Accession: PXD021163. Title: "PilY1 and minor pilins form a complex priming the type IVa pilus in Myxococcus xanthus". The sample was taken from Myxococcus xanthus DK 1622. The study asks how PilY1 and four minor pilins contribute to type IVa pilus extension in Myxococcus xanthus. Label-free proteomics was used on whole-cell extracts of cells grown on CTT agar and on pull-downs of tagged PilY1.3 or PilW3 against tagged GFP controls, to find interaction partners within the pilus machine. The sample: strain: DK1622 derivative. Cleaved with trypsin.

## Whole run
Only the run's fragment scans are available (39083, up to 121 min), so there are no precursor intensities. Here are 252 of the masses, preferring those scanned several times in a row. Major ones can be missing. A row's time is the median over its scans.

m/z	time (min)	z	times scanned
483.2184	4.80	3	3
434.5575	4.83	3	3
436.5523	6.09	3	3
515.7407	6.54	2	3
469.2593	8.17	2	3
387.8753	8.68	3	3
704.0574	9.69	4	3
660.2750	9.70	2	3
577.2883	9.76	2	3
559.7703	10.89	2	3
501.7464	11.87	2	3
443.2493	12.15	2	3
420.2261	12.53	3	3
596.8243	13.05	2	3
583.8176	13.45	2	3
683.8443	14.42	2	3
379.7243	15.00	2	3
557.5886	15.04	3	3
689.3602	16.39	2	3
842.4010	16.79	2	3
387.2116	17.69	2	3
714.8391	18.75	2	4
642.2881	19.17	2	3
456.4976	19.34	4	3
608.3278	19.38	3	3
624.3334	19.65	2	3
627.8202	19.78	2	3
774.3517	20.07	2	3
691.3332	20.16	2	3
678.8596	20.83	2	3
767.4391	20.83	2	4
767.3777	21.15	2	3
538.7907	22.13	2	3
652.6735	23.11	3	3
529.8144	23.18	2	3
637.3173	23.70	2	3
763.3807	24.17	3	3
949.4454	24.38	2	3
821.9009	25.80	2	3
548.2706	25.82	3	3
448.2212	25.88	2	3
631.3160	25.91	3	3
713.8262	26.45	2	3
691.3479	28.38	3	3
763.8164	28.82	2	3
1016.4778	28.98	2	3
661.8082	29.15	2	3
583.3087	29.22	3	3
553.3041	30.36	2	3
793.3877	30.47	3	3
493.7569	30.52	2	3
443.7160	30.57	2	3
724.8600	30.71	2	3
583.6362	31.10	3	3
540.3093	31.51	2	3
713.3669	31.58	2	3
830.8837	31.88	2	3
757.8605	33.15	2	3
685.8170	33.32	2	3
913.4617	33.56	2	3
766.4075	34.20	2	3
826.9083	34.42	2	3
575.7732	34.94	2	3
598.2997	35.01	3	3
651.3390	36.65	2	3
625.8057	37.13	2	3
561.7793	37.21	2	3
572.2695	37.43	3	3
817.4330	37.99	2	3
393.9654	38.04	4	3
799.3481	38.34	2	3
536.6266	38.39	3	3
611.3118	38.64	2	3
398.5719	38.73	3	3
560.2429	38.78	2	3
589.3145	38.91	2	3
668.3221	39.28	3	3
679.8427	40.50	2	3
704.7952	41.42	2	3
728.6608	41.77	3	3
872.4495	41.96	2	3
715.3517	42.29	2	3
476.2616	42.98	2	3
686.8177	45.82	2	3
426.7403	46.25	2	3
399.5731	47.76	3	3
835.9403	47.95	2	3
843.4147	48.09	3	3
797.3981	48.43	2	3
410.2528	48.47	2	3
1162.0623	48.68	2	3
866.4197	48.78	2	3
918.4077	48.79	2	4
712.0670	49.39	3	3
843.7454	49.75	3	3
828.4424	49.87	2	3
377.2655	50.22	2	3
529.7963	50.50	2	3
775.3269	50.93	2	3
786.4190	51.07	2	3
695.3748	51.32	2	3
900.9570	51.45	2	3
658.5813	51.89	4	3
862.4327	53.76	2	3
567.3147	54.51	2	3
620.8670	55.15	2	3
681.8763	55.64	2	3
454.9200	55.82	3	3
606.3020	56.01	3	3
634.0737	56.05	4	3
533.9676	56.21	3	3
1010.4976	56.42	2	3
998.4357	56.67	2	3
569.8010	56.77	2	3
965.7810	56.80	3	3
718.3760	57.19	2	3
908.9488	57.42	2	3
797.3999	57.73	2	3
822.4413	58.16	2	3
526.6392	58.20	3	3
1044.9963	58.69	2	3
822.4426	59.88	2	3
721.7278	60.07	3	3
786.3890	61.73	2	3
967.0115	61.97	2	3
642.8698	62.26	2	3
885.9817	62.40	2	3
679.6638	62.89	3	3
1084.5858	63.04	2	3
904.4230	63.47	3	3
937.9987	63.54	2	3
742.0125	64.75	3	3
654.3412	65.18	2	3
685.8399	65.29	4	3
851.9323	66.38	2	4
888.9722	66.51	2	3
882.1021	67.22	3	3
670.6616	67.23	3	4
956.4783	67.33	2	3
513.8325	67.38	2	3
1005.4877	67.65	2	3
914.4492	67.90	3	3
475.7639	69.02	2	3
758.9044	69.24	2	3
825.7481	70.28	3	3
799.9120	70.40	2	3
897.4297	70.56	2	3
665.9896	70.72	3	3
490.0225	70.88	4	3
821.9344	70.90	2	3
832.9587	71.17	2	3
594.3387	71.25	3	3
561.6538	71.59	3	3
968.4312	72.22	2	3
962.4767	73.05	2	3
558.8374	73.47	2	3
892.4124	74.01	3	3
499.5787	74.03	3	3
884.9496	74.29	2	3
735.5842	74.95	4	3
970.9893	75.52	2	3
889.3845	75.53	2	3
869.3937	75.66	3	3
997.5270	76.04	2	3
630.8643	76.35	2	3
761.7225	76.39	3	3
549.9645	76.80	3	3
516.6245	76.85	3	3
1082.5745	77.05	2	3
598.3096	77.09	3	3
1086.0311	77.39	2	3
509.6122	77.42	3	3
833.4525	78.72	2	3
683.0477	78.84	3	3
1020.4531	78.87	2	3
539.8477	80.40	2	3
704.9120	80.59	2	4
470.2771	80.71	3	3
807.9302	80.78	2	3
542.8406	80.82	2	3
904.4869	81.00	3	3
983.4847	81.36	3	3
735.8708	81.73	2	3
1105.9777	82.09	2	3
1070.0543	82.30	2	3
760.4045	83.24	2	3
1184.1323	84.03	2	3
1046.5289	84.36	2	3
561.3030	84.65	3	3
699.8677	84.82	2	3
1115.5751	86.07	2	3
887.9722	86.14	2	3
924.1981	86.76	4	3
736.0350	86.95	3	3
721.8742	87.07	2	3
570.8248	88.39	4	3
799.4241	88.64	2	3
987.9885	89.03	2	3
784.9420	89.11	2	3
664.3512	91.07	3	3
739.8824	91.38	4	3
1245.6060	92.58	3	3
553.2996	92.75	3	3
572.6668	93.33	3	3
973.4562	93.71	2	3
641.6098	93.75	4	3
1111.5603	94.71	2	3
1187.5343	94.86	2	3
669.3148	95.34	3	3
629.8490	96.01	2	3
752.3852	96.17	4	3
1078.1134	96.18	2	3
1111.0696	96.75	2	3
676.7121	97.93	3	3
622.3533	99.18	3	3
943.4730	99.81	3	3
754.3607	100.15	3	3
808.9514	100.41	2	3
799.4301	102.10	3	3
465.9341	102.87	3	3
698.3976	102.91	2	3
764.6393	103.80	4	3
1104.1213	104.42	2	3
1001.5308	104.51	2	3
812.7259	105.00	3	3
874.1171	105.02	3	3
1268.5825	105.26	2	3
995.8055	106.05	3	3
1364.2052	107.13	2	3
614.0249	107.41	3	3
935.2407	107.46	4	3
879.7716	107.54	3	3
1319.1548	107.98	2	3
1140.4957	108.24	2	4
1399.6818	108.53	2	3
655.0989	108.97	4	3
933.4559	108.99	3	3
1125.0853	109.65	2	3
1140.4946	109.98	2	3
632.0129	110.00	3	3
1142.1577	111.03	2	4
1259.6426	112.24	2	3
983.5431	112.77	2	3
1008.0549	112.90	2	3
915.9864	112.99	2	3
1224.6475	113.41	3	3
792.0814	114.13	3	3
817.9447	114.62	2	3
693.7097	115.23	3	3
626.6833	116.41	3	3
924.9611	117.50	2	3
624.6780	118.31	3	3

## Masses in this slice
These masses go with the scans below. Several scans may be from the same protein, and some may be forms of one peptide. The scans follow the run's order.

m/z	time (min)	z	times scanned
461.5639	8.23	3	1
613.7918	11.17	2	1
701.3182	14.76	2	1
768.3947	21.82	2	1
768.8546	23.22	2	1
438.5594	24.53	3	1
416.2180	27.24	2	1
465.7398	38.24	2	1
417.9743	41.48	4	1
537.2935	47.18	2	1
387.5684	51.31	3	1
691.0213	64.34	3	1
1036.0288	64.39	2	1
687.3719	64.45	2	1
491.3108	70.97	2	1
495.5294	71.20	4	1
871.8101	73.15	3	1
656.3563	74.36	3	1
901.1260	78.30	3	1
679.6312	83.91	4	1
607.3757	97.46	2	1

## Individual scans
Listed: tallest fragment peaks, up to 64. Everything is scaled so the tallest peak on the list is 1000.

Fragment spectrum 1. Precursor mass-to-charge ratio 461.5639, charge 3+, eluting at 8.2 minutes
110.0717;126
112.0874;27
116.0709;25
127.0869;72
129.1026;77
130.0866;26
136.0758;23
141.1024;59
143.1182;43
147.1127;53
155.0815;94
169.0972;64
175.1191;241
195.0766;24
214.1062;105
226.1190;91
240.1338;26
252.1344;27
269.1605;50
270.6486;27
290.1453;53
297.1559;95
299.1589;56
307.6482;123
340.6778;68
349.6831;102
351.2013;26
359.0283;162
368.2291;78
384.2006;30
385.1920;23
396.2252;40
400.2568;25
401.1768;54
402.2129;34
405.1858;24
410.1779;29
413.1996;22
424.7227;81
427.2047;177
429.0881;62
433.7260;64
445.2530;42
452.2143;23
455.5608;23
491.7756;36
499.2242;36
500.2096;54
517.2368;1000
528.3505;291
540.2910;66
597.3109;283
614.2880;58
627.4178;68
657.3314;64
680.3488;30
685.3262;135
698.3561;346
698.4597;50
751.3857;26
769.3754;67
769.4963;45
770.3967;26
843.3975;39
First choice: RTGSDPATGLHDR (secure, 99%)
Source protein: histidine kinase (MXAN_4640, Q1D3G7)
What each peak is: [(110.0717, "Imm-H"), (112.0874, "Imm-R-NH3"), (141.1024, "internal PA-CO"), (169.0972, "internal PA"), (175.1191, "y1"), (214.1062, "y3++"), (270.6486, "y4++"), (290.1453, "y2"), (299.1589, "y5++"), (307.6482, "b6++"), (340.6778, "y6-H2O++"), (349.6831, "y6++"), (384.2006, "b4-H2O"), (402.2129, "b4"), (410.1779, "y3-NH3"), (413.1996, "b9-H2O++"), (424.7227, "y8-H2O++"), (427.2047, "y3"), (433.7260, "y8++"), (455.5608, "prec-H2O+++"), (499.2242, "b5-H2O"), (500.2096, "b5-NH3"), (517.2368, "b5"), (540.2910, "y4"), (597.3109, "y5"), (614.2880, "b6"), (657.3314, "a7"), (680.3488, "y6-H2O"), (685.3262, "b7"), (698.3561, "y6"), (751.3857, "y7-H2O"), (843.3975, "b9")]

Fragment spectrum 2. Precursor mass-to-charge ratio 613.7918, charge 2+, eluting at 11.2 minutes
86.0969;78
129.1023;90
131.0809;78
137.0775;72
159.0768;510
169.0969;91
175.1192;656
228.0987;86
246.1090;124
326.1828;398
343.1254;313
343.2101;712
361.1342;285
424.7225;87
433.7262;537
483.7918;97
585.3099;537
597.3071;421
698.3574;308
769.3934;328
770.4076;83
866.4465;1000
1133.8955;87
Against scan 1, the neutral mass is about 156.10 Da lighter. Shared peaks include scan 1's y1, y5, y6 and y8++. Shifted by that mass: scan 1's b4 to 246.1090 (b3 here), b5 to 361.1342 (b4 here).
First choice: TGSDPATGLHDR (secure, 99%)
Source protein: histidine kinase (MXAN_4640, Q1D3G7)
What each peak is: [(86.0969, "Imm-L/I"), (131.0809, "a2"), (159.0768, "b2"), (169.0969, "internal PA"), (175.1192, "y1"), (228.0987, "b3-H2O"), (246.1090, "b3"), (343.1254, "b4-H2O"), (361.1342, "b4"), (424.7225, "y8-H2O++"), (433.7262, "y8++"), (597.3071, "y5"), (698.3574, "y6"), (769.3934, "y7"), (866.4465, "y8")]

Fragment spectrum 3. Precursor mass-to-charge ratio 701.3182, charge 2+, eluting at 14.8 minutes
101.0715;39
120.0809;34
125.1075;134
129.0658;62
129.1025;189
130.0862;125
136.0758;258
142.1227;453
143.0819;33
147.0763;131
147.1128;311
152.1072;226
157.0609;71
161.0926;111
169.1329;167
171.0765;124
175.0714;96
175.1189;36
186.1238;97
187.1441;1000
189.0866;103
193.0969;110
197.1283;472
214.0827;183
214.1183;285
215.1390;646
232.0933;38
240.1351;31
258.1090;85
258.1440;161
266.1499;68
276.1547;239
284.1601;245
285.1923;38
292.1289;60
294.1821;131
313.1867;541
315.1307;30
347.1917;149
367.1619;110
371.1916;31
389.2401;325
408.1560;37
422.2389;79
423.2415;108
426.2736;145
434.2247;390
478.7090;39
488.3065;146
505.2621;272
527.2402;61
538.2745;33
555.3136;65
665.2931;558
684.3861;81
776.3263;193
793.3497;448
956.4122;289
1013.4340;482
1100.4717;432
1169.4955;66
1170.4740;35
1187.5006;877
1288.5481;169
First choice: LTSSGYQC[Carbamidomethyl]ASAEK (secure, 99%)
Source protein: histidine kinase (MXAN_4640, Q1D3G7)
What each peak is: [(101.0715, "Imm-Q"), (129.1025, "y1-H2O"), (130.0862, "y1-NH3"), (136.0758, "Imm-Y"), (147.0763, "internal SS-CO"), (147.1128, "y1"), (157.0609, "internal SS-H2O"), (161.0926, "internal TS-CO"), (171.0765, "internal TS-H2O"), (175.0714, "internal SS"), (187.1441, "a2"), (189.0866, "internal TS"), (197.1283, "b2-H2O"), (214.0827, "internal SSG-H2O"), (215.1390, "b2"), (232.0933, "internal SSG"), (258.1440, "y2-H2O"), (276.1547, "y2"), (284.1601, "b3-H2O"), (292.1289, "internal YQ"), (347.1917, "y3"), (371.1916, "b4-H2O"), (434.2247, "y4"), (478.7090, "y8++"), (505.2621, "y5"), (665.2931, "y6"), (776.3263, "y7-NH3"), (793.3497, "y7"), (956.4122, "y8"), (1013.4340, "y9"), (1100.4717, "y10"), (1169.4955, "y11-H2O"), (1170.4740, "y11-NH3"), (1187.5006, "y11"), (1288.5481, "y12")]

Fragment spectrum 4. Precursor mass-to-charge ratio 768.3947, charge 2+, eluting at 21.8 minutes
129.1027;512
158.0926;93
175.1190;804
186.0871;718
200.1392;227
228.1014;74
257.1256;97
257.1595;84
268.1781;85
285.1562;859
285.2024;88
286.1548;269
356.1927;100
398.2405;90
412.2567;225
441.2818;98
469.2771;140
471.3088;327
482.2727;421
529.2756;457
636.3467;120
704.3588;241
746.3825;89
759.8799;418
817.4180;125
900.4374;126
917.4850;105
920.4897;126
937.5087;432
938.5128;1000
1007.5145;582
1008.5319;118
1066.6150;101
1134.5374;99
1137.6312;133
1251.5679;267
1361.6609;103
First choice: KREDLEEAYVQR (secure, 99%)
Source protein: histidine kinase (MXAN_4640, Q1D3G7)
What each peak is: [(158.0926, "y1-NH3"), (175.1190, "y1"), (268.1781, "b2-NH3"), (285.2024, "b2"), (286.1548, "y2-NH3"), (529.2756, "b4"), (636.3467, "y5"), (704.3588, "y11++"), (759.8799, "prec-NH3++"), (900.4374, "b7"), (1007.5145, "y8"), (1134.5374, "b9"), (1251.5679, "y10"), (1361.6609, "b11")]
Probable second peptide in the scan: GQVLAKPGSITPHTK, 2+, precursor 767.44. Ions: b2 186.0871, b3 285.1562, b4 398.2405, b5 469.2771, y4 482.2727, y9 937.5087

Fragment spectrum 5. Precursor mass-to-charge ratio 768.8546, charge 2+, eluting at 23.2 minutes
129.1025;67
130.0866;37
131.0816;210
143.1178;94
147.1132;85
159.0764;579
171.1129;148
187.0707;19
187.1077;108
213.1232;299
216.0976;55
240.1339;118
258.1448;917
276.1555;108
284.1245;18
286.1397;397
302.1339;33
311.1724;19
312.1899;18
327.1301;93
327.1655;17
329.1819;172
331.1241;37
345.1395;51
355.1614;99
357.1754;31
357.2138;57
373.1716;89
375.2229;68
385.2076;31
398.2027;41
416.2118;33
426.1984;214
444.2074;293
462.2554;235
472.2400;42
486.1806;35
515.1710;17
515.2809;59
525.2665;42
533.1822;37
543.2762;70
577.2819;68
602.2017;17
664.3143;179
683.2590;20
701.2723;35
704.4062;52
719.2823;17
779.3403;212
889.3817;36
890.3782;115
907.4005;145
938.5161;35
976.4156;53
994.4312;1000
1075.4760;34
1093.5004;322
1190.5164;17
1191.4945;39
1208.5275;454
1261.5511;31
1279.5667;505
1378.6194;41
First choice: SAVADVSQDSDSVEK (secure, 99%)
Source protein: histidine kinase (MXAN_4640, Q1D3G7)
What each peak is: [(129.1025, "y1-H2O"), (130.0866, "y1-NH3"), (131.0816, "a2"), (143.1178, "internal AV-CO"), (147.1132, "y1"), (159.0764, "b2"), (171.1129, "internal AV"), (187.0707, "internal AD"), (187.1077, "internal VS"), (216.0976, "internal SQ"), (240.1339, "b3-H2O"), (258.1448, "b3"), (276.1555, "y2"), (284.1245, "internal DVS-H2O"), (286.1397, "internal VAD"), (302.1339, "internal DVS"), (311.1724, "b4-H2O"), (329.1819, "b4"), (331.1241, "internal SQD"), (357.1754, "internal AVAD"), (357.2138, "y3-H2O"), (373.1716, "internal ADVS"), (375.2229, "y3"), (385.2076, "internal VADV"), (416.2118, "a5"), (426.1984, "b5-H2O"), (444.2074, "b5"), (462.2554, "y4"), (515.2809, "a6"), (525.2665, "b6-H2O"), (543.2762, "b6"), (577.2819, "y5"), (664.3143, "y6"), (779.3403, "y7"), (889.3817, "y8-H2O"), (890.3782, "y8-NH3"), (907.4005, "y8"), (976.4156, "y9-H2O"), (994.4312, "y9"), (1093.5004, "y10"), (1190.5164, "y11-H2O"), (1191.4945, "y11-NH3"), (1208.5275, "y11"), (1261.5511, "b13"), (1279.5667, "y12")]

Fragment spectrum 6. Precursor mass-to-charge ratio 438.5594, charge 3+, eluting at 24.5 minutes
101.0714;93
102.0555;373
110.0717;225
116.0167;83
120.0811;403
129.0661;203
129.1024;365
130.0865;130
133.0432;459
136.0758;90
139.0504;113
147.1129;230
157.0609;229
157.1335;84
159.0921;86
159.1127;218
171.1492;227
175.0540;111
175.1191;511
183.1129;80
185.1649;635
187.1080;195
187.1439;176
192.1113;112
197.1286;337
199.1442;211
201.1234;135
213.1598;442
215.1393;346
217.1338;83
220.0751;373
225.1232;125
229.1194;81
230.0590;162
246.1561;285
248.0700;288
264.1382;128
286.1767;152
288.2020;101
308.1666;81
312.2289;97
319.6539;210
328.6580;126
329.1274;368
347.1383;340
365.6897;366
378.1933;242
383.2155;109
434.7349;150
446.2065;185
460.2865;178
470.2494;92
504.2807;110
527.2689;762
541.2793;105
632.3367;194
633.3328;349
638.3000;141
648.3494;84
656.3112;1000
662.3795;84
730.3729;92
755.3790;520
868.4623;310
First choice: C[Carbamidomethyl]SVVLVEGSHAR (secure, 99%)
Source protein: histidine kinase (MXAN_4640, Q1D3G7)
What each peak is: [(102.0555, "Imm-E"), (110.0717, "Imm-H"), (133.0432, "a1"), (159.1127, "internal SV-CO"), (171.1492, "internal VV-CO"), (175.1191, "y1"), (185.1649, "internal VL-CO"), (187.1080, "internal SV"), (192.1113, "y3++"), (199.1442, "internal VV"), (201.1234, "internal VE-CO"), (213.1598, "internal VL"), (220.0751, "a2"), (229.1194, "internal VE"), (230.0590, "b2-H2O"), (246.1561, "y2"), (248.0700, "b2"), (264.1382, "y5++"), (286.1767, "internal SVV"), (312.2289, "internal VVL"), (319.6539, "y6-H2O++"), (328.6580, "y6++"), (329.1274, "b3-H2O"), (347.1383, "b3"), (378.1933, "y7++"), (383.2155, "y3"), (434.7349, "y8++"), (446.2065, "b4"), (470.2494, "y4"), (527.2689, "y5"), (541.2793, "b5-H2O"), (638.3000, "y6-H2O"), (656.3112, "y6"), (755.3790, "y7"), (868.4623, "y8")]

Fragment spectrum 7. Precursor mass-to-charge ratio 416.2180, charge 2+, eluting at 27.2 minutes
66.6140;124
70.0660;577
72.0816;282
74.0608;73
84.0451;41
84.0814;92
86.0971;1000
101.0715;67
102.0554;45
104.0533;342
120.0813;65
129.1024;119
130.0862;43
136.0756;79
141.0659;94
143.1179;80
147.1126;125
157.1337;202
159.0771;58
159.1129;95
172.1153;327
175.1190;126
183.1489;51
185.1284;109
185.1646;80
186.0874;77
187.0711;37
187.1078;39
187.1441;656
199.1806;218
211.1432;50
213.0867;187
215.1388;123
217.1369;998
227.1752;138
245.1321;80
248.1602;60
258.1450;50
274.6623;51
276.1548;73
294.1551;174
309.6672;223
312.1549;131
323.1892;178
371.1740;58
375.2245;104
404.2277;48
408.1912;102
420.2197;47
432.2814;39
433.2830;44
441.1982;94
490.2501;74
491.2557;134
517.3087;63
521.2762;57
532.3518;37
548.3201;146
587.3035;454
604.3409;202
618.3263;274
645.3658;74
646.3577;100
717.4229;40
First choice: MLPDVEK (secure, 99%)
Source protein: histidine kinase (MXAN_4640, Q1D3G7)
What each peak is: [(70.0660, "Imm-P"), (72.0816, "Imm-V"), (84.0451, "Imm-E-H2O"), (84.0814, "Imm-K-NH3"), (86.0971, "Imm-L/I"), (102.0554, "Imm-E"), (104.0533, "Imm-M"), (129.1024, "y1-H2O"), (130.0862, "y1-NH3"), (147.1126, "y1"), (183.1489, "internal LP-CO"), (211.1432, "internal LP"), (213.0867, "internal PD"), (217.1369, "a2"), (245.1321, "b2"), (258.1450, "y2-H2O"), (276.1548, "y2"), (294.1551, "y5++"), (312.1549, "internal PDV"), (375.2245, "y3"), (441.1982, "internal PDVE"), (490.2501, "y4"), (587.3035, "y5")]

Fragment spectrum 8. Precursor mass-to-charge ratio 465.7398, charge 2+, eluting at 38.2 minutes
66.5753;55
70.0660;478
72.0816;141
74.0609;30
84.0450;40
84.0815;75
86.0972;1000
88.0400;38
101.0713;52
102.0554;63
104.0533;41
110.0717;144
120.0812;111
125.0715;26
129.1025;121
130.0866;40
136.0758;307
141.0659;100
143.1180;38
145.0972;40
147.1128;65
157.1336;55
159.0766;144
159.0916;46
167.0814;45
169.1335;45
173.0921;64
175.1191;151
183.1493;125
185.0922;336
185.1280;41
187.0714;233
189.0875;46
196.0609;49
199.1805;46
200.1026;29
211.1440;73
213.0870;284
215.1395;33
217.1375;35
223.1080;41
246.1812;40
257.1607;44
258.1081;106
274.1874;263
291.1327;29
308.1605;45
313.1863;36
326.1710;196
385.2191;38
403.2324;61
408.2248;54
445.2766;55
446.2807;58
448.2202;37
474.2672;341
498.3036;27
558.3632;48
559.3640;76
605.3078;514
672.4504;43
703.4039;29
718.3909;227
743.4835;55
First choice: DPLMAEVR (secure, 99%)
Source protein: histidine kinase (MXAN_4640, Q1D3G7)
What each peak is: [(70.0660, "Imm-P"), (72.0816, "Imm-V"), (84.0450, "Imm-E-H2O"), (86.0972, "Imm-L/I"), (88.0400, "a1"), (102.0554, "Imm-E"), (104.0533, "Imm-M"), (175.1191, "y1"), (183.1493, "internal PL-CO"), (185.0922, "a2"), (211.1440, "internal PL"), (213.0870, "b2"), (257.1607, "y2-NH3"), (274.1874, "y2"), (308.1605, "b3-H2O"), (326.1710, "b3"), (385.2191, "y3-H2O"), (403.2324, "y3"), (408.2248, "y7++"), (474.2672, "y4"), (605.3078, "y5"), (718.3909, "y6")]

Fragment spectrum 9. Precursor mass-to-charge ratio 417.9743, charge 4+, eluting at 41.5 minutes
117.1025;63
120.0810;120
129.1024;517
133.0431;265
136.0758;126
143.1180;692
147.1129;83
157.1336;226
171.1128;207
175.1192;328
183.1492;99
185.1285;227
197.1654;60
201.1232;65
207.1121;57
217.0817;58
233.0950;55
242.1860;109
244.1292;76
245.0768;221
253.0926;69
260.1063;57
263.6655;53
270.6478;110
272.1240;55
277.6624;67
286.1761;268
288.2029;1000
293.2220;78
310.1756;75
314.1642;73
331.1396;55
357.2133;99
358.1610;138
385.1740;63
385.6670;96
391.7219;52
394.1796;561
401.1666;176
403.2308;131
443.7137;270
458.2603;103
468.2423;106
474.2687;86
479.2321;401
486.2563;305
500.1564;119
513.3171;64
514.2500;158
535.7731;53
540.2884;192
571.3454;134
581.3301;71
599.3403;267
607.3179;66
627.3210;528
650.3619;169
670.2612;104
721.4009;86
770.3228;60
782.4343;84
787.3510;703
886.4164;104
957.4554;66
First choice: LKDEIIAVC[Carbamidomethyl]SHDLR (secure, 99%)
Source protein: histidine kinase (MXAN_4640, Q1D3G7)
What each peak is: [(133.0431, "Imm-C(cam)"), (143.1180, "internal AV-CO"), (157.1336, "internal IA-CO"), (171.1128, "internal AV"), (175.1192, "y1"), (185.1285, "internal IA"), (217.0817, "internal DE-CO"), (242.1860, "b2"), (244.1292, "internal KD"), (245.0768, "internal DE"), (253.0926, "internal HD"), (260.1063, "internal VC[Carbamidomethyl]"), (270.6478, "y4++"), (288.2029, "y2"), (314.1642, "y5++"), (357.2133, "b3"), (358.1610, "internal DEI"), (385.1740, "y6-H2O++"), (385.6670, "y6-NH3++"), (394.1796, "y6++"), (403.2308, "y3"), (443.7137, "y7++"), (458.2603, "a4"), (468.2423, "b4-H2O"), (479.2321, "y8++"), (486.2563, "b4"), (500.1564, "internal C[Carbamidomethyl]SHD"), (535.7731, "y9++"), (540.2884, "y4"), (571.3454, "a5"), (581.3301, "b5-H2O"), (599.3403, "b5"), (627.3210, "y5"), (770.3228, "y6-NH3"), (787.3510, "y6"), (886.4164, "y7"), (957.4554, "y8")]

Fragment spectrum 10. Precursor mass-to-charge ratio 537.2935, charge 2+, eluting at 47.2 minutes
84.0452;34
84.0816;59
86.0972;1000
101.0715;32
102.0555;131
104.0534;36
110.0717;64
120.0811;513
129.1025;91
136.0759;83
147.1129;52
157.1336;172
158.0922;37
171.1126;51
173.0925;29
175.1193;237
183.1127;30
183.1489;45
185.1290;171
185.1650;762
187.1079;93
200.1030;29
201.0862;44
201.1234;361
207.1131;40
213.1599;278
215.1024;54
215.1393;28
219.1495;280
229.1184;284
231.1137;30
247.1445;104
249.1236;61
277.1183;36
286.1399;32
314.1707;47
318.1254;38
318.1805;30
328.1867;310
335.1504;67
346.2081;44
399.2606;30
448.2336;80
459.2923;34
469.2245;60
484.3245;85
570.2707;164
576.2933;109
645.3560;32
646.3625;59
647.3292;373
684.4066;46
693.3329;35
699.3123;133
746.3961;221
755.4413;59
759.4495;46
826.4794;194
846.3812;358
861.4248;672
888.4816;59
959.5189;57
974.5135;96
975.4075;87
First choice: VLDVAQLC[Carbamidomethyl]R (secure, 99%)
Source protein: histidine kinase (MXAN_4640, Q1D3G7)
What each peak is: [(84.0452, "Imm-Q-NH3"), (86.0972, "Imm-L/I"), (101.0715, "Imm-Q"), (158.0922, "y1-NH3"), (171.1126, "internal VA"), (175.1193, "y1"), (185.1650, "a2"), (187.1079, "internal DV-CO"), (200.1030, "internal AQ"), (213.1599, "b2"), (215.1024, "internal DV"), (286.1399, "internal DVA"), (318.1254, "y2-NH3"), (328.1867, "b3"), (335.1504, "y2"), (448.2336, "y3"), (576.2933, "y4"), (647.3292, "y5"), (746.3961, "y6"), (861.4248, "y7"), (974.5135, "y8")]
Probable second peptide in the scan: VEFETYMR, 2+, precursor 537.75. Ions: b2 229.1184, y3 469.2245, y4 570.2707, y5 699.3123, y6 846.3812

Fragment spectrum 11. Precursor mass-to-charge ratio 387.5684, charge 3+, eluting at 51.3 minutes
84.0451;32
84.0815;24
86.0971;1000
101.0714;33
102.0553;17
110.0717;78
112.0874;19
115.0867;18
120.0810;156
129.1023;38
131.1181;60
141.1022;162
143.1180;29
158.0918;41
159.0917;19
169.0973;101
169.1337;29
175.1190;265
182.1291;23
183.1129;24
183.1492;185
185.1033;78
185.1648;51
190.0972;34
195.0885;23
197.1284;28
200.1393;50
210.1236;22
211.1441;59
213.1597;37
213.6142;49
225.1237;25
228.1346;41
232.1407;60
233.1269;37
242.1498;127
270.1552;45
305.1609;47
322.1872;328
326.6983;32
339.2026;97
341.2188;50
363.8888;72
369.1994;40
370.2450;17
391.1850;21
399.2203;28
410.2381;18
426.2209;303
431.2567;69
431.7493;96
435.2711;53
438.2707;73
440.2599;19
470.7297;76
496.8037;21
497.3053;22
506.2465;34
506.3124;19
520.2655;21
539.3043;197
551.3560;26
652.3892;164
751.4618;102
First choice: APLQVLLGHGR (secure, 99%)
Source protein: histidine kinase (MXAN_4640, Q1D3G7)
What each peak is: [(84.0451, "Imm-Q-NH3"), (86.0971, "Imm-L/I"), (101.0714, "Imm-Q"), (110.0717, "Imm-H"), (112.0874, "Imm-R-NH3"), (141.1022, "a2"), (158.0918, "y1-NH3"), (169.0973, "b2"), (175.1190, "y1"), (183.1492, "internal PL-CO"), (185.1033, "y3++"), (185.1648, "internal VL-CO"), (195.0885, "internal GH"), (200.1393, "internal QV-CO"), (211.1441, "internal PL"), (213.1597, "internal VL"), (213.6142, "y4++"), (228.1346, "internal QV"), (232.1407, "y2"), (242.1498, "internal LQ"), (270.1552, "y5++"), (326.6983, "y6++"), (339.2026, "internal PLQ"), (341.2188, "internal LQV"), (363.8888, "y10+++"), (369.1994, "y3"), (410.2381, "b4"), (426.2209, "y4"), (431.7493, "y8-NH3++"), (438.2707, "internal PLQV"), (440.2599, "y8++"), (496.8037, "y9++"), (497.3053, "y9++ isotope"), (539.3043, "y5"), (551.3560, "internal PLQVL"), (652.3892, "y6"), (751.4618, "y7")]

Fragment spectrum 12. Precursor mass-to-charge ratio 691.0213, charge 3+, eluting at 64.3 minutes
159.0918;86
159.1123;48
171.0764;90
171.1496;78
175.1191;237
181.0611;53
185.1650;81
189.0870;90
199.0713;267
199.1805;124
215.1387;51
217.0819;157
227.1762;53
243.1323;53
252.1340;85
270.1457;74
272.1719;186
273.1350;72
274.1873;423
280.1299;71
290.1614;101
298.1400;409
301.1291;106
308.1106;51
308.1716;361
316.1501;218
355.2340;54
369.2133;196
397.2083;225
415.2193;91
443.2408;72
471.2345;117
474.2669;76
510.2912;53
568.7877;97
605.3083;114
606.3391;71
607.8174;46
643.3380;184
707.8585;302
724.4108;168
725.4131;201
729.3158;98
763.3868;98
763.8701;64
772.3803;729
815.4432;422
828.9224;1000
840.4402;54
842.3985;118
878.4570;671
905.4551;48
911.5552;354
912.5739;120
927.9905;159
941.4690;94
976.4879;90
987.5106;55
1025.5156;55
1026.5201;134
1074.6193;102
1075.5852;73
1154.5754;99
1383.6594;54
Compared with scan 8, this peptide measures about 1140.58 Da heavier. Shared peaks include that scan's y1, y2, y4 and y5.
First choice: ESVVIEEAQRDPLMAEVR (secure, 99%)
Source protein: histidine kinase (MXAN_4640, Q1D3G7)
What each peak is: [(175.1191, "y1"), (189.0870, "a2"), (199.0713, "b2-H2O"), (215.1387, "internal IE-CO"), (217.0819, "b2"), (243.1323, "internal IE"), (274.1873, "y2"), (298.1400, "b3-H2O"), (316.1501, "b3"), (397.2083, "b4-H2O"), (415.2193, "b4"), (471.2345, "internal AQRD"), (474.2669, "y4"), (510.2912, "b5-H2O"), (605.3083, "y5"), (607.8174, "y10++"), (643.3380, "y11++"), (707.8585, "y12++"), (763.8701, "y13-NH3++"), (772.3803, "y13++"), (815.4432, "y7"), (828.9224, "y14++"), (878.4570, "y15++"), (927.9905, "y16++")]

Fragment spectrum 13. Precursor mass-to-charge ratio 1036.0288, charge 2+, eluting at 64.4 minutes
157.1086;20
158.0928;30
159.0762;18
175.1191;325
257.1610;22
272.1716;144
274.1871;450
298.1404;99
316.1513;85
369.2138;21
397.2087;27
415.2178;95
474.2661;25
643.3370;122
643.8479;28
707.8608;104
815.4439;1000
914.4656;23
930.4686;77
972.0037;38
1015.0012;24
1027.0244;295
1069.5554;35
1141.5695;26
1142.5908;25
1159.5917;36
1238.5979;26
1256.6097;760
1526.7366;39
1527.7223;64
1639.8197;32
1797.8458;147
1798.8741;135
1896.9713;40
The same neutral mass as scan 12, in a different charge state and at about the same time. Recurring here: scan 12's b3, b4, y1, y2, y4, y7, y11++ and y12++.
First choice: ESVVIEEAQRDPLMAEVR (secure, 99%)
Source protein: histidine kinase (MXAN_4640, Q1D3G7)
What each peak is: [(157.1086, "y1-H2O"), (158.0928, "y1-NH3"), (175.1191, "y1"), (257.1610, "y2-NH3"), (274.1871, "y2"), (298.1404, "b3-H2O"), (316.1513, "b3"), (397.2087, "b4-H2O"), (415.2178, "b4"), (474.2661, "y4"), (643.3370, "y11++"), (707.8608, "y12++"), (815.4439, "y7"), (930.4686, "y8"), (1027.0244, "prec-H2O++"), (1069.5554, "y9-NH3"), (1238.5979, "b11-H2O"), (1256.6097, "b11"), (1526.7366, "y13-NH3"), (1639.8197, "y14-NH3")]

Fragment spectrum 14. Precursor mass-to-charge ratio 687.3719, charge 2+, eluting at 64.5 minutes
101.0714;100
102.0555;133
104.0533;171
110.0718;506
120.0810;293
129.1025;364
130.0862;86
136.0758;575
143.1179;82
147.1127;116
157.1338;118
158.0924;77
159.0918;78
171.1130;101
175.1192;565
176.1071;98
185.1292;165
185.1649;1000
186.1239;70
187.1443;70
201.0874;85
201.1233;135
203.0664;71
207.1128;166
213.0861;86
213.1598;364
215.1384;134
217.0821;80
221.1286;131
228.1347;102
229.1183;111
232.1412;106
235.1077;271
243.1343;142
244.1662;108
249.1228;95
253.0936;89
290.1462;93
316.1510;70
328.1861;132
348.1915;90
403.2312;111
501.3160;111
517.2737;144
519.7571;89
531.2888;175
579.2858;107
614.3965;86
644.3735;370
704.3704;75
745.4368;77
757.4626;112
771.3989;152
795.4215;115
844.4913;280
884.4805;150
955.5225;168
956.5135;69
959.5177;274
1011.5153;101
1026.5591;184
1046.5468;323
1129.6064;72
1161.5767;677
First choice: VLNSDSILQIDR as its M+1 isotope (probable, 90%)
Source protein: Dihydrolipoyl dehydrogenase (lpdA, Q1D4M9)
What each peak is: [(101.0714, "Imm-Q"), (158.0924, "y1-NH3"), (175.1192, "y1"), (185.1649, "a2"), (213.1598, "b2"), (290.1462, "y2"), (316.1510, "internal DSI"), (403.2312, "y3"), (531.2888, "y4"), (644.3735, "y5"), (757.4626, "y6"), (844.4913, "y7"), (959.5177, "y8"), (1046.5468, "y9")]
Probable second peptide in the scan: YALAALEEQPLR, 2+, precursor 687.37. Ions: b2 235.1077, b3 348.1915, y6 771.3989, y7 884.4805, y8 955.5225, y9 1026.5591

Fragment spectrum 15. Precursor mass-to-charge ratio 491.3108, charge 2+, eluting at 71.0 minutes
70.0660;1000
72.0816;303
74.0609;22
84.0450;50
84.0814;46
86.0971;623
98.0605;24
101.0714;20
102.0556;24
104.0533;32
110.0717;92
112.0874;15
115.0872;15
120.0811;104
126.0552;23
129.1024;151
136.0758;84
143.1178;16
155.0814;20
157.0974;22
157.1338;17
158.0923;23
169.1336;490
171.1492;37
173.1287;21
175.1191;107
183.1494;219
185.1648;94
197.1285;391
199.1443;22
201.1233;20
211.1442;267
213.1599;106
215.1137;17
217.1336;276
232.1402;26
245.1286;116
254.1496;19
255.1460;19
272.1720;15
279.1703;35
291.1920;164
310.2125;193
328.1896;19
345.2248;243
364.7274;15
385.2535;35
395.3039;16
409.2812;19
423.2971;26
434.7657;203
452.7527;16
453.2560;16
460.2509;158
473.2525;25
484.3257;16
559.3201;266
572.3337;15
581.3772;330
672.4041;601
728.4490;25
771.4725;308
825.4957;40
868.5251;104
First choice: LPVLVDLGR (secure, 99%)
Source protein: histidine kinase (MXAN_4640, Q1D3G7)
What each peak is: [(70.0660, "Imm-P"), (72.0816, "Imm-V"), (86.0971, "Imm-L/I"), (112.0874, "Imm-R-NH3"), (158.0923, "y1-NH3"), (169.1336, "internal PV-CO"), (175.1191, "y1"), (183.1494, "a2"), (185.1648, "internal VL-CO"), (197.1285, "internal PV"), (211.1442, "b2"), (213.1599, "internal VL"), (215.1137, "y2-NH3"), (232.1402, "y2"), (310.2125, "b3"), (328.1896, "y6-NH3++"), (345.2248, "y3"), (395.3039, "a4"), (409.2812, "internal PVLV"), (423.2971, "b4"), (434.7657, "y8++"), (460.2509, "y4"), (559.3201, "y5"), (672.4041, "y6"), (771.4725, "y7"), (868.5251, "y8")]

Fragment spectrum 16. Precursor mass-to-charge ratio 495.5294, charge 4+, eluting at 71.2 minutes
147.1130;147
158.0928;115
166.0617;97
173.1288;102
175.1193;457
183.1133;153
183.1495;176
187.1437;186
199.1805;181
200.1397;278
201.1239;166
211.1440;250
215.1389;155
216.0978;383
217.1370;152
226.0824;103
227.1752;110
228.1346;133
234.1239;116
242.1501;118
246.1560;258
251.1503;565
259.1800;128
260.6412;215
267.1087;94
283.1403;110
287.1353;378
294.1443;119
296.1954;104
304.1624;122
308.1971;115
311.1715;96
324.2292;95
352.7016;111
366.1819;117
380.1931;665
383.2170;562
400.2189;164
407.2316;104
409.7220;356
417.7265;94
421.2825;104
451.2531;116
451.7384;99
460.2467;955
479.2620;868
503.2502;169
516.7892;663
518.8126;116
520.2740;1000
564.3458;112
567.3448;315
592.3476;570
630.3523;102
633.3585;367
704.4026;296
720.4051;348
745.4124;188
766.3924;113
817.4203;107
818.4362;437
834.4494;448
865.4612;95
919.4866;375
First choice: LHEVLQNLITNAIHHAR (secure, 99%)
Source protein: histidine kinase (MXAN_4640, Q1D3G7)
What each peak is: [(158.0928, "y1-NH3"), (175.1193, "y1"), (187.1437, "internal IT-CO"), (199.1805, "internal LI-CO"), (200.1397, "internal NL-CO"), (215.1389, "internal IT"), (216.0978, "internal TN"), (227.1752, "internal LI"), (228.1346, "internal NL"), (242.1501, "internal LQ"), (246.1560, "y2"), (251.1503, "b2"), (260.6412, "y4++"), (267.1087, "internal HE"), (287.1353, "internal TNA"), (352.7016, "y6++"), (380.1931, "b3"), (383.2170, "y3"), (400.2189, "internal ITNA"), (409.7220, "y7++"), (417.7265, "b7++"), (451.7384, "y8-NH3++"), (460.2467, "y8++"), (479.2620, "b4"), (503.2502, "y4-NH3"), (516.7892, "y9++"), (520.2740, "y4"), (592.3476, "b5"), (630.3523, "y11++"), (633.3585, "y5"), (704.4026, "y6"), (720.4051, "b6"), (817.4203, "b7-NH3"), (818.4362, "y7"), (834.4494, "b7"), (919.4866, "y8")]

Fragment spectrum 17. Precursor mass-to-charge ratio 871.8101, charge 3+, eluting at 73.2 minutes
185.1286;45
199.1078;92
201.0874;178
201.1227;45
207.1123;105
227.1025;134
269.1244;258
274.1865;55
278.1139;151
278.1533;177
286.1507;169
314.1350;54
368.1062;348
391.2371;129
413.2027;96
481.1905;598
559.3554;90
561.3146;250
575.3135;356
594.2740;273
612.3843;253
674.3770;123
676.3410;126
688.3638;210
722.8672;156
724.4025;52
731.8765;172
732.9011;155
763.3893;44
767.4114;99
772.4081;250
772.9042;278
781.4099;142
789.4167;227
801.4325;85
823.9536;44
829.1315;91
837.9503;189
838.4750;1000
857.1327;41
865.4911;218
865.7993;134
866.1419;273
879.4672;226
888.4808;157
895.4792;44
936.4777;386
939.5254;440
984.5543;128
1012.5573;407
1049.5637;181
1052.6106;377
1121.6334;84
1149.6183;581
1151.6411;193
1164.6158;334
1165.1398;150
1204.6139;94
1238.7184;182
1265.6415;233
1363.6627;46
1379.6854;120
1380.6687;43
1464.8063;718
First choice: ERPVVGVQFHPESVLTPEGPALVR (probable, 90%)
Source protein: Anthranilate synthase, glutamine amidotransferase component (MXAN_6071, Q1CZG7)
What each peak is: [(185.1286, "internal AL"), (199.1078, "internal TP"), (227.1025, "internal PE"), (269.1244, "b2-NH3"), (274.1865, "y2"), (286.1507, "b2"), (314.1350, "internal PES"), (413.2027, "internal PESV"), (575.3135, "b10++"), (612.3843, "y6"), (688.3638, "b12++"), (722.8672, "b13-H2O++"), (724.4025, "y7-NH3"), (731.8765, "b13++"), (732.9011, "y14++"), (772.4081, "b14-H2O++"), (772.9042, "b14-NH3++"), (781.4099, "b14++"), (801.4325, "y15++"), (837.9503, "b15++"), (838.4750, "y8"), (865.4911, "b8"), (865.7993, "prec-H2O+++"), (866.1419, "prec-NH3+++"), (879.4672, "b16-H2O++"), (888.4808, "b16++"), (939.5254, "y9"), (1012.5573, "b9"), (1052.6106, "y10"), (1149.6183, "b10"), (1238.7184, "y12"), (1464.8063, "y14")]

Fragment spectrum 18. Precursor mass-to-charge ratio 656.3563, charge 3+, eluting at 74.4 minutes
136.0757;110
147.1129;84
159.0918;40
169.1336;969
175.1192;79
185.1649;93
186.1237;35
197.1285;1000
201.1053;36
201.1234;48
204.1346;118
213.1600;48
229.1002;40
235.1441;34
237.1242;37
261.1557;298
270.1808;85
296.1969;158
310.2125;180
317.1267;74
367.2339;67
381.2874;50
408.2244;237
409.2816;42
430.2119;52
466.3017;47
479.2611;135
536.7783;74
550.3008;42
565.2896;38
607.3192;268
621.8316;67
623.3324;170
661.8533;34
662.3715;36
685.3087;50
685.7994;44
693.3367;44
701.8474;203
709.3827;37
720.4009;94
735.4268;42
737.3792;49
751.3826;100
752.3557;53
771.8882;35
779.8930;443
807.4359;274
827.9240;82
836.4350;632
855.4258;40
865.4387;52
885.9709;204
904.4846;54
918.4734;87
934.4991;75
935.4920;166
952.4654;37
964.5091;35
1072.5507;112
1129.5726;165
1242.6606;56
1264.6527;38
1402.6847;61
First choice: VPVLGVC[Carbamidomethyl]LGHQSIGAAFGGK (secure, 99%)
Source protein: Anthranilate synthase, glutamine amidotransferase component (MXAN_6071, Q1CZG7)
What each peak is: [(147.1129, "y1"), (169.1336, "a2"), (185.1649, "internal VL-CO"), (186.1237, "y2-H2O"), (197.1285, "b2"), (201.1234, "internal SI"), (204.1346, "y2"), (213.1600, "internal VL"), (261.1557, "y3"), (270.1808, "internal VLG"), (296.1969, "b3"), (310.2125, "internal PVL"), (317.1267, "internal GVC[Carbamidomethyl]"), (367.2339, "internal PVLG"), (381.2874, "a4"), (408.2244, "y4"), (409.2816, "b4"), (430.2119, "internal LGVC[Carbamidomethyl]"), (466.3017, "b5"), (479.2611, "y5"), (536.7783, "y11++"), (550.3008, "y6"), (565.2896, "y12++"), (607.3192, "y7"), (621.8316, "y13++"), (623.3324, "y19+++"), (693.3367, "y14-NH3++"), (701.8474, "y14++"), (709.3827, "b14++"), (720.4009, "y8"), (751.3826, "y15++"), (779.8930, "y16++"), (807.4359, "y9"), (827.9240, "y17-NH3++"), (836.4350, "y17++"), (885.9709, "y18++"), (918.4734, "y10-NH3"), (934.4991, "y19++"), (935.4920, "y10"), (1072.5507, "y11"), (1129.5726, "y12"), (1242.6606, "y13"), (1402.6847, "y14")]

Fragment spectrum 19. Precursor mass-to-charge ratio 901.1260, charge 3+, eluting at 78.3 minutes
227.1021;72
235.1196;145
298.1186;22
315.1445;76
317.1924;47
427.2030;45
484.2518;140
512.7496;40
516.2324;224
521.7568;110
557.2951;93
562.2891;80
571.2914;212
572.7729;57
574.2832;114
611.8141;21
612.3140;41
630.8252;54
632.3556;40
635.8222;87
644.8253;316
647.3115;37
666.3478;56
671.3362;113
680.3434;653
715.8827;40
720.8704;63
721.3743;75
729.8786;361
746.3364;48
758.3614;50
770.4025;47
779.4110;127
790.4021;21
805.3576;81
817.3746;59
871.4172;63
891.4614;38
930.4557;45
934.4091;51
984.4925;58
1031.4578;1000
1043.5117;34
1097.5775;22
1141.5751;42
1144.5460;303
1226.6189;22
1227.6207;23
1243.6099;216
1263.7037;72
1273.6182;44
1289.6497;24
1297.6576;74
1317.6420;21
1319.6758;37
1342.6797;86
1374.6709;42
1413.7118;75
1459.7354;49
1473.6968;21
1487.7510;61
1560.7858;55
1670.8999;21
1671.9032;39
First choice: HPDAISHLGGGVFAVVLPEC[Carbamidomethyl]QAEAAR (probable, 90%)
Source protein: histidine kinase (MXAN_4640, Q1D3G7)
What each peak is: [(227.1021, "internal PE"), (235.1196, "b2"), (317.1924, "y3"), (512.7496, "b11-H2O++"), (516.2324, "y9++"), (521.7568, "b11++"), (562.2891, "b12-H2O++"), (571.2914, "b12++"), (572.7729, "y10++"), (635.8222, "b13-H2O++"), (644.8253, "b13++"), (671.3362, "b14-H2O++"), (680.3434, "b14++"), (720.8704, "b15-H2O++"), (721.3743, "b15-H2O++ isotope"), (729.8786, "b15++"), (758.3614, "b7"), (770.4025, "b16-H2O++"), (779.4110, "b16++"), (805.3576, "y7"), (934.4091, "y8"), (1031.4578, "y9"), (1141.5751, "b12"), (1144.5460, "y10"), (1243.6099, "y11"), (1342.6797, "y12"), (1413.7118, "y13"), (1560.7858, "y14"), (1670.8999, "b17"), (1671.9032, "b17 isotope")]
Probable second peptide in the scan: WQLTETLLAGDPSGADK, 2+, precursor 901.45. Ions: b2 315.1445, y6 574.2832, y8 746.3364, y9 817.3746, y10 930.4557, y14 1374.6709, y15 1487.7510

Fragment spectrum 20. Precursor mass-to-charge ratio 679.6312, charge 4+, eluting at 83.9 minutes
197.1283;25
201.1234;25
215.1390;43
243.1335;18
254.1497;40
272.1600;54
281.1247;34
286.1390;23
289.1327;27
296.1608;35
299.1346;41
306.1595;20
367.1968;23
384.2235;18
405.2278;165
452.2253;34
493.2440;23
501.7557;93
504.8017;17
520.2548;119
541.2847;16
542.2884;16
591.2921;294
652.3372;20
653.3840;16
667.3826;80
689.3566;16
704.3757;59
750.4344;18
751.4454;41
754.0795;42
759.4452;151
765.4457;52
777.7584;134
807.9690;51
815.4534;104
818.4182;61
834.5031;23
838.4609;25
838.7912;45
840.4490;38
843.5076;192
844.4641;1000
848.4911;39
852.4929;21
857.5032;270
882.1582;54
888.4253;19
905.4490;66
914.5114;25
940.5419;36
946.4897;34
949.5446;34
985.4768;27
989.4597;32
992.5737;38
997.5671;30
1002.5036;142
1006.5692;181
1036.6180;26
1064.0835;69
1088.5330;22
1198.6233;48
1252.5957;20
First choice: ALSLAVLRPDRPVEPVPSNIADVMR (secure, 99%)
Source protein: histidine kinase (MXAN_4640, Q1D3G7)
What each peak is: [(197.1283, "internal PV"), (201.1234, "internal LS"), (254.1497, "b3-H2O"), (272.1600, "b3"), (281.1247, "internal PSN-H2O"), (286.1390, "internal ADV"), (289.1327, "y2-NH3"), (299.1346, "internal PSN"), (306.1595, "y2"), (405.2278, "y3"), (493.2440, "y9-NH3++"), (501.7557, "y9++"), (520.2548, "y4"), (542.2884, "y10-H2O++"), (591.2921, "y5"), (704.3757, "y6"), (750.4344, "b14-H2O++"), (754.0795, "y20+++"), (759.4452, "b14++"), (777.7584, "y21+++"), (807.9690, "b15++"), (815.4534, "y22+++"), (818.4182, "y7"), (840.4490, "y15++"), (844.4641, "y23+++"), (848.4911, "b16-H2O++"), (857.5032, "b16++"), (882.1582, "y24+++"), (888.4253, "y8-NH3"), (905.4490, "y8"), (940.5419, "b18-H2O++"), (946.4897, "y17++"), (949.5446, "b18++"), (985.4768, "y9-NH3"), (997.5671, "b19-H2O++"), (1002.5036, "y9"), (1006.5692, "b19++"), (1036.6180, "b10"), (1198.6233, "y11")]

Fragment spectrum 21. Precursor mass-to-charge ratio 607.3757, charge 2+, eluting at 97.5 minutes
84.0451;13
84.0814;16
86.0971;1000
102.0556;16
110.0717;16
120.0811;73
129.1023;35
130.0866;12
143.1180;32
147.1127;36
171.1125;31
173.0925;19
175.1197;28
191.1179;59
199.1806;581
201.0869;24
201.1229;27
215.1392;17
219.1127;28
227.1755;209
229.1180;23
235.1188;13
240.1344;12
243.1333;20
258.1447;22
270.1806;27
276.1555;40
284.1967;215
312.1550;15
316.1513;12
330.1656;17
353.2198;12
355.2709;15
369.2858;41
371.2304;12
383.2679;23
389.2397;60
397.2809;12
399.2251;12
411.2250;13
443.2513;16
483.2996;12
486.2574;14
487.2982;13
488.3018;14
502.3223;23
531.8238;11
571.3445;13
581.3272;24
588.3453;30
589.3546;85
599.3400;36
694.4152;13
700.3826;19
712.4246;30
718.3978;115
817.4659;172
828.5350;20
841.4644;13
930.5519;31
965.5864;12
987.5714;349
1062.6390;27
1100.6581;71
First choice: ILGLVESLLEK (secure, 99%)
Source protein: histidine kinase (MXAN_4640, Q1D3G7)
What each peak is: [(84.0451, "Imm-E-H2O"), (84.0814, "Imm-K-NH3"), (86.0971, "Imm-L/I"), (102.0556, "Imm-E"), (129.1023, "y1-H2O"), (130.0866, "y1-NH3"), (143.1180, "internal LG-CO"), (147.1127, "y1"), (171.1125, "internal LG"), (199.1806, "a2"), (201.1229, "internal SL"), (215.1392, "internal LE-CO"), (227.1755, "b2"), (229.1180, "internal VE"), (243.1333, "internal LE"), (258.1447, "y2-H2O"), (270.1806, "internal GLV"), (276.1555, "y2"), (284.1967, "b3"), (312.1550, "internal ESL-H2O"), (316.1513, "internal VES"), (330.1656, "internal ESL"), (369.2858, "a4"), (371.2304, "y3-H2O"), (383.2679, "internal LGLV"), (389.2397, "y3"), (397.2809, "b4"), (399.2251, "internal GLVE"), (443.2513, "internal ESLL"), (502.3223, "y4"), (571.3445, "y5-H2O"), (589.3546, "y5"), (694.4152, "b7-H2O"), (700.3826, "y6-H2O"), (712.4246, "b7"), (718.3978, "y6"), (817.4659, "y7"), (930.5519, "y8"), (987.5714, "y9"), (1100.6581, "y10")]

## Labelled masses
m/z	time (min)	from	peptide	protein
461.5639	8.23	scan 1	RTGSDPATGLHDR	histidine kinase (Q1D3G7)
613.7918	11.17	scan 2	TGSDPATGLHDR	histidine kinase (Q1D3G7)
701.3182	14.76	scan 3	LTSSGYQC[Carbamidomethyl]ASAEK	histidine kinase (Q1D3G7)
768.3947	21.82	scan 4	KREDLEEAYVQR	histidine kinase (Q1D3G7)
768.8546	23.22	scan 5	SAVADVSQDSDSVEK	histidine kinase (Q1D3G7)
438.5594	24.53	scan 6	C[Carbamidomethyl]SVVLVEGSHAR	histidine kinase (Q1D3G7)
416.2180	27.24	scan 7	MLPDVEK	histidine kinase (Q1D3G7)
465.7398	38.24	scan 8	DPLMAEVR	histidine kinase (Q1D3G7)
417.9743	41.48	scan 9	LKDEIIAVC[Carbamidomethyl]SHDLR	histidine kinase (Q1D3G7)
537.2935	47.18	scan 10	VLDVAQLC[Carbamidomethyl]R	histidine kinase (Q1D3G7)
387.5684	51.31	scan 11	APLQVLLGHGR	histidine kinase (Q1D3G7)
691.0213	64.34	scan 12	ESVVIEEAQRDPLMAEVR	histidine kinase (Q1D3G7)
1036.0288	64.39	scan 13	ESVVIEEAQRDPLMAEVR	histidine kinase (Q1D3G7)
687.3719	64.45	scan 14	VLNSDSILQIDR as its M+1 isotope	lpdA
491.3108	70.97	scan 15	LPVLVDLGR	histidine kinase (Q1D3G7)
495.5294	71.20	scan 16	LHEVLQNLITNAIHHAR	histidine kinase (Q1D3G7)
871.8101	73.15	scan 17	ERPVVGVQFHPESVLTPEGPALVR	Anthranilate synthase, glutamine amidotransferase component (Q1CZG7)
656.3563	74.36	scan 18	VPVLGVC[Carbamidomethyl]LGHQSIGAAFGGK	Anthranilate synthase, glutamine amidotransferase component (Q1CZG7)
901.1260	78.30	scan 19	HPDAISHLGGGVFAVVLPEC[Carbamidomethyl]QAEAAR	histidine kinase (Q1D3G7)
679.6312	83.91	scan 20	ALSLAVLRPDRPVEPVPSNIADVMR	histidine kinase (Q1D3G7)
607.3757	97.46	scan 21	ILGLVESLLEK	histidine kinase (Q1D3G7)

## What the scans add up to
- Scans 1, 2, 3, 4, 5, 6, 7, 8, 9, 10, 11, 12, 13, 15, 16, 19, 20 and 21: 17 peptides of histidine kinase (MXAN_4640, Q1D3G7). These scans cover residues 25-37, 78-86, 168-179, 213-230, 298-309, 326-350, 375-385, 399-407, 441-457, 703-715, 735-759, 764-789, 795-801 and 809-823 of its 836 residues.
- Scans 17 and 18: 2 peptides of Anthranilate synthase, glutamine amidotransferase component (MXAN_6071, Q1CZG7). These scans cover residues 71-90 and 157-180 of its 187 residues.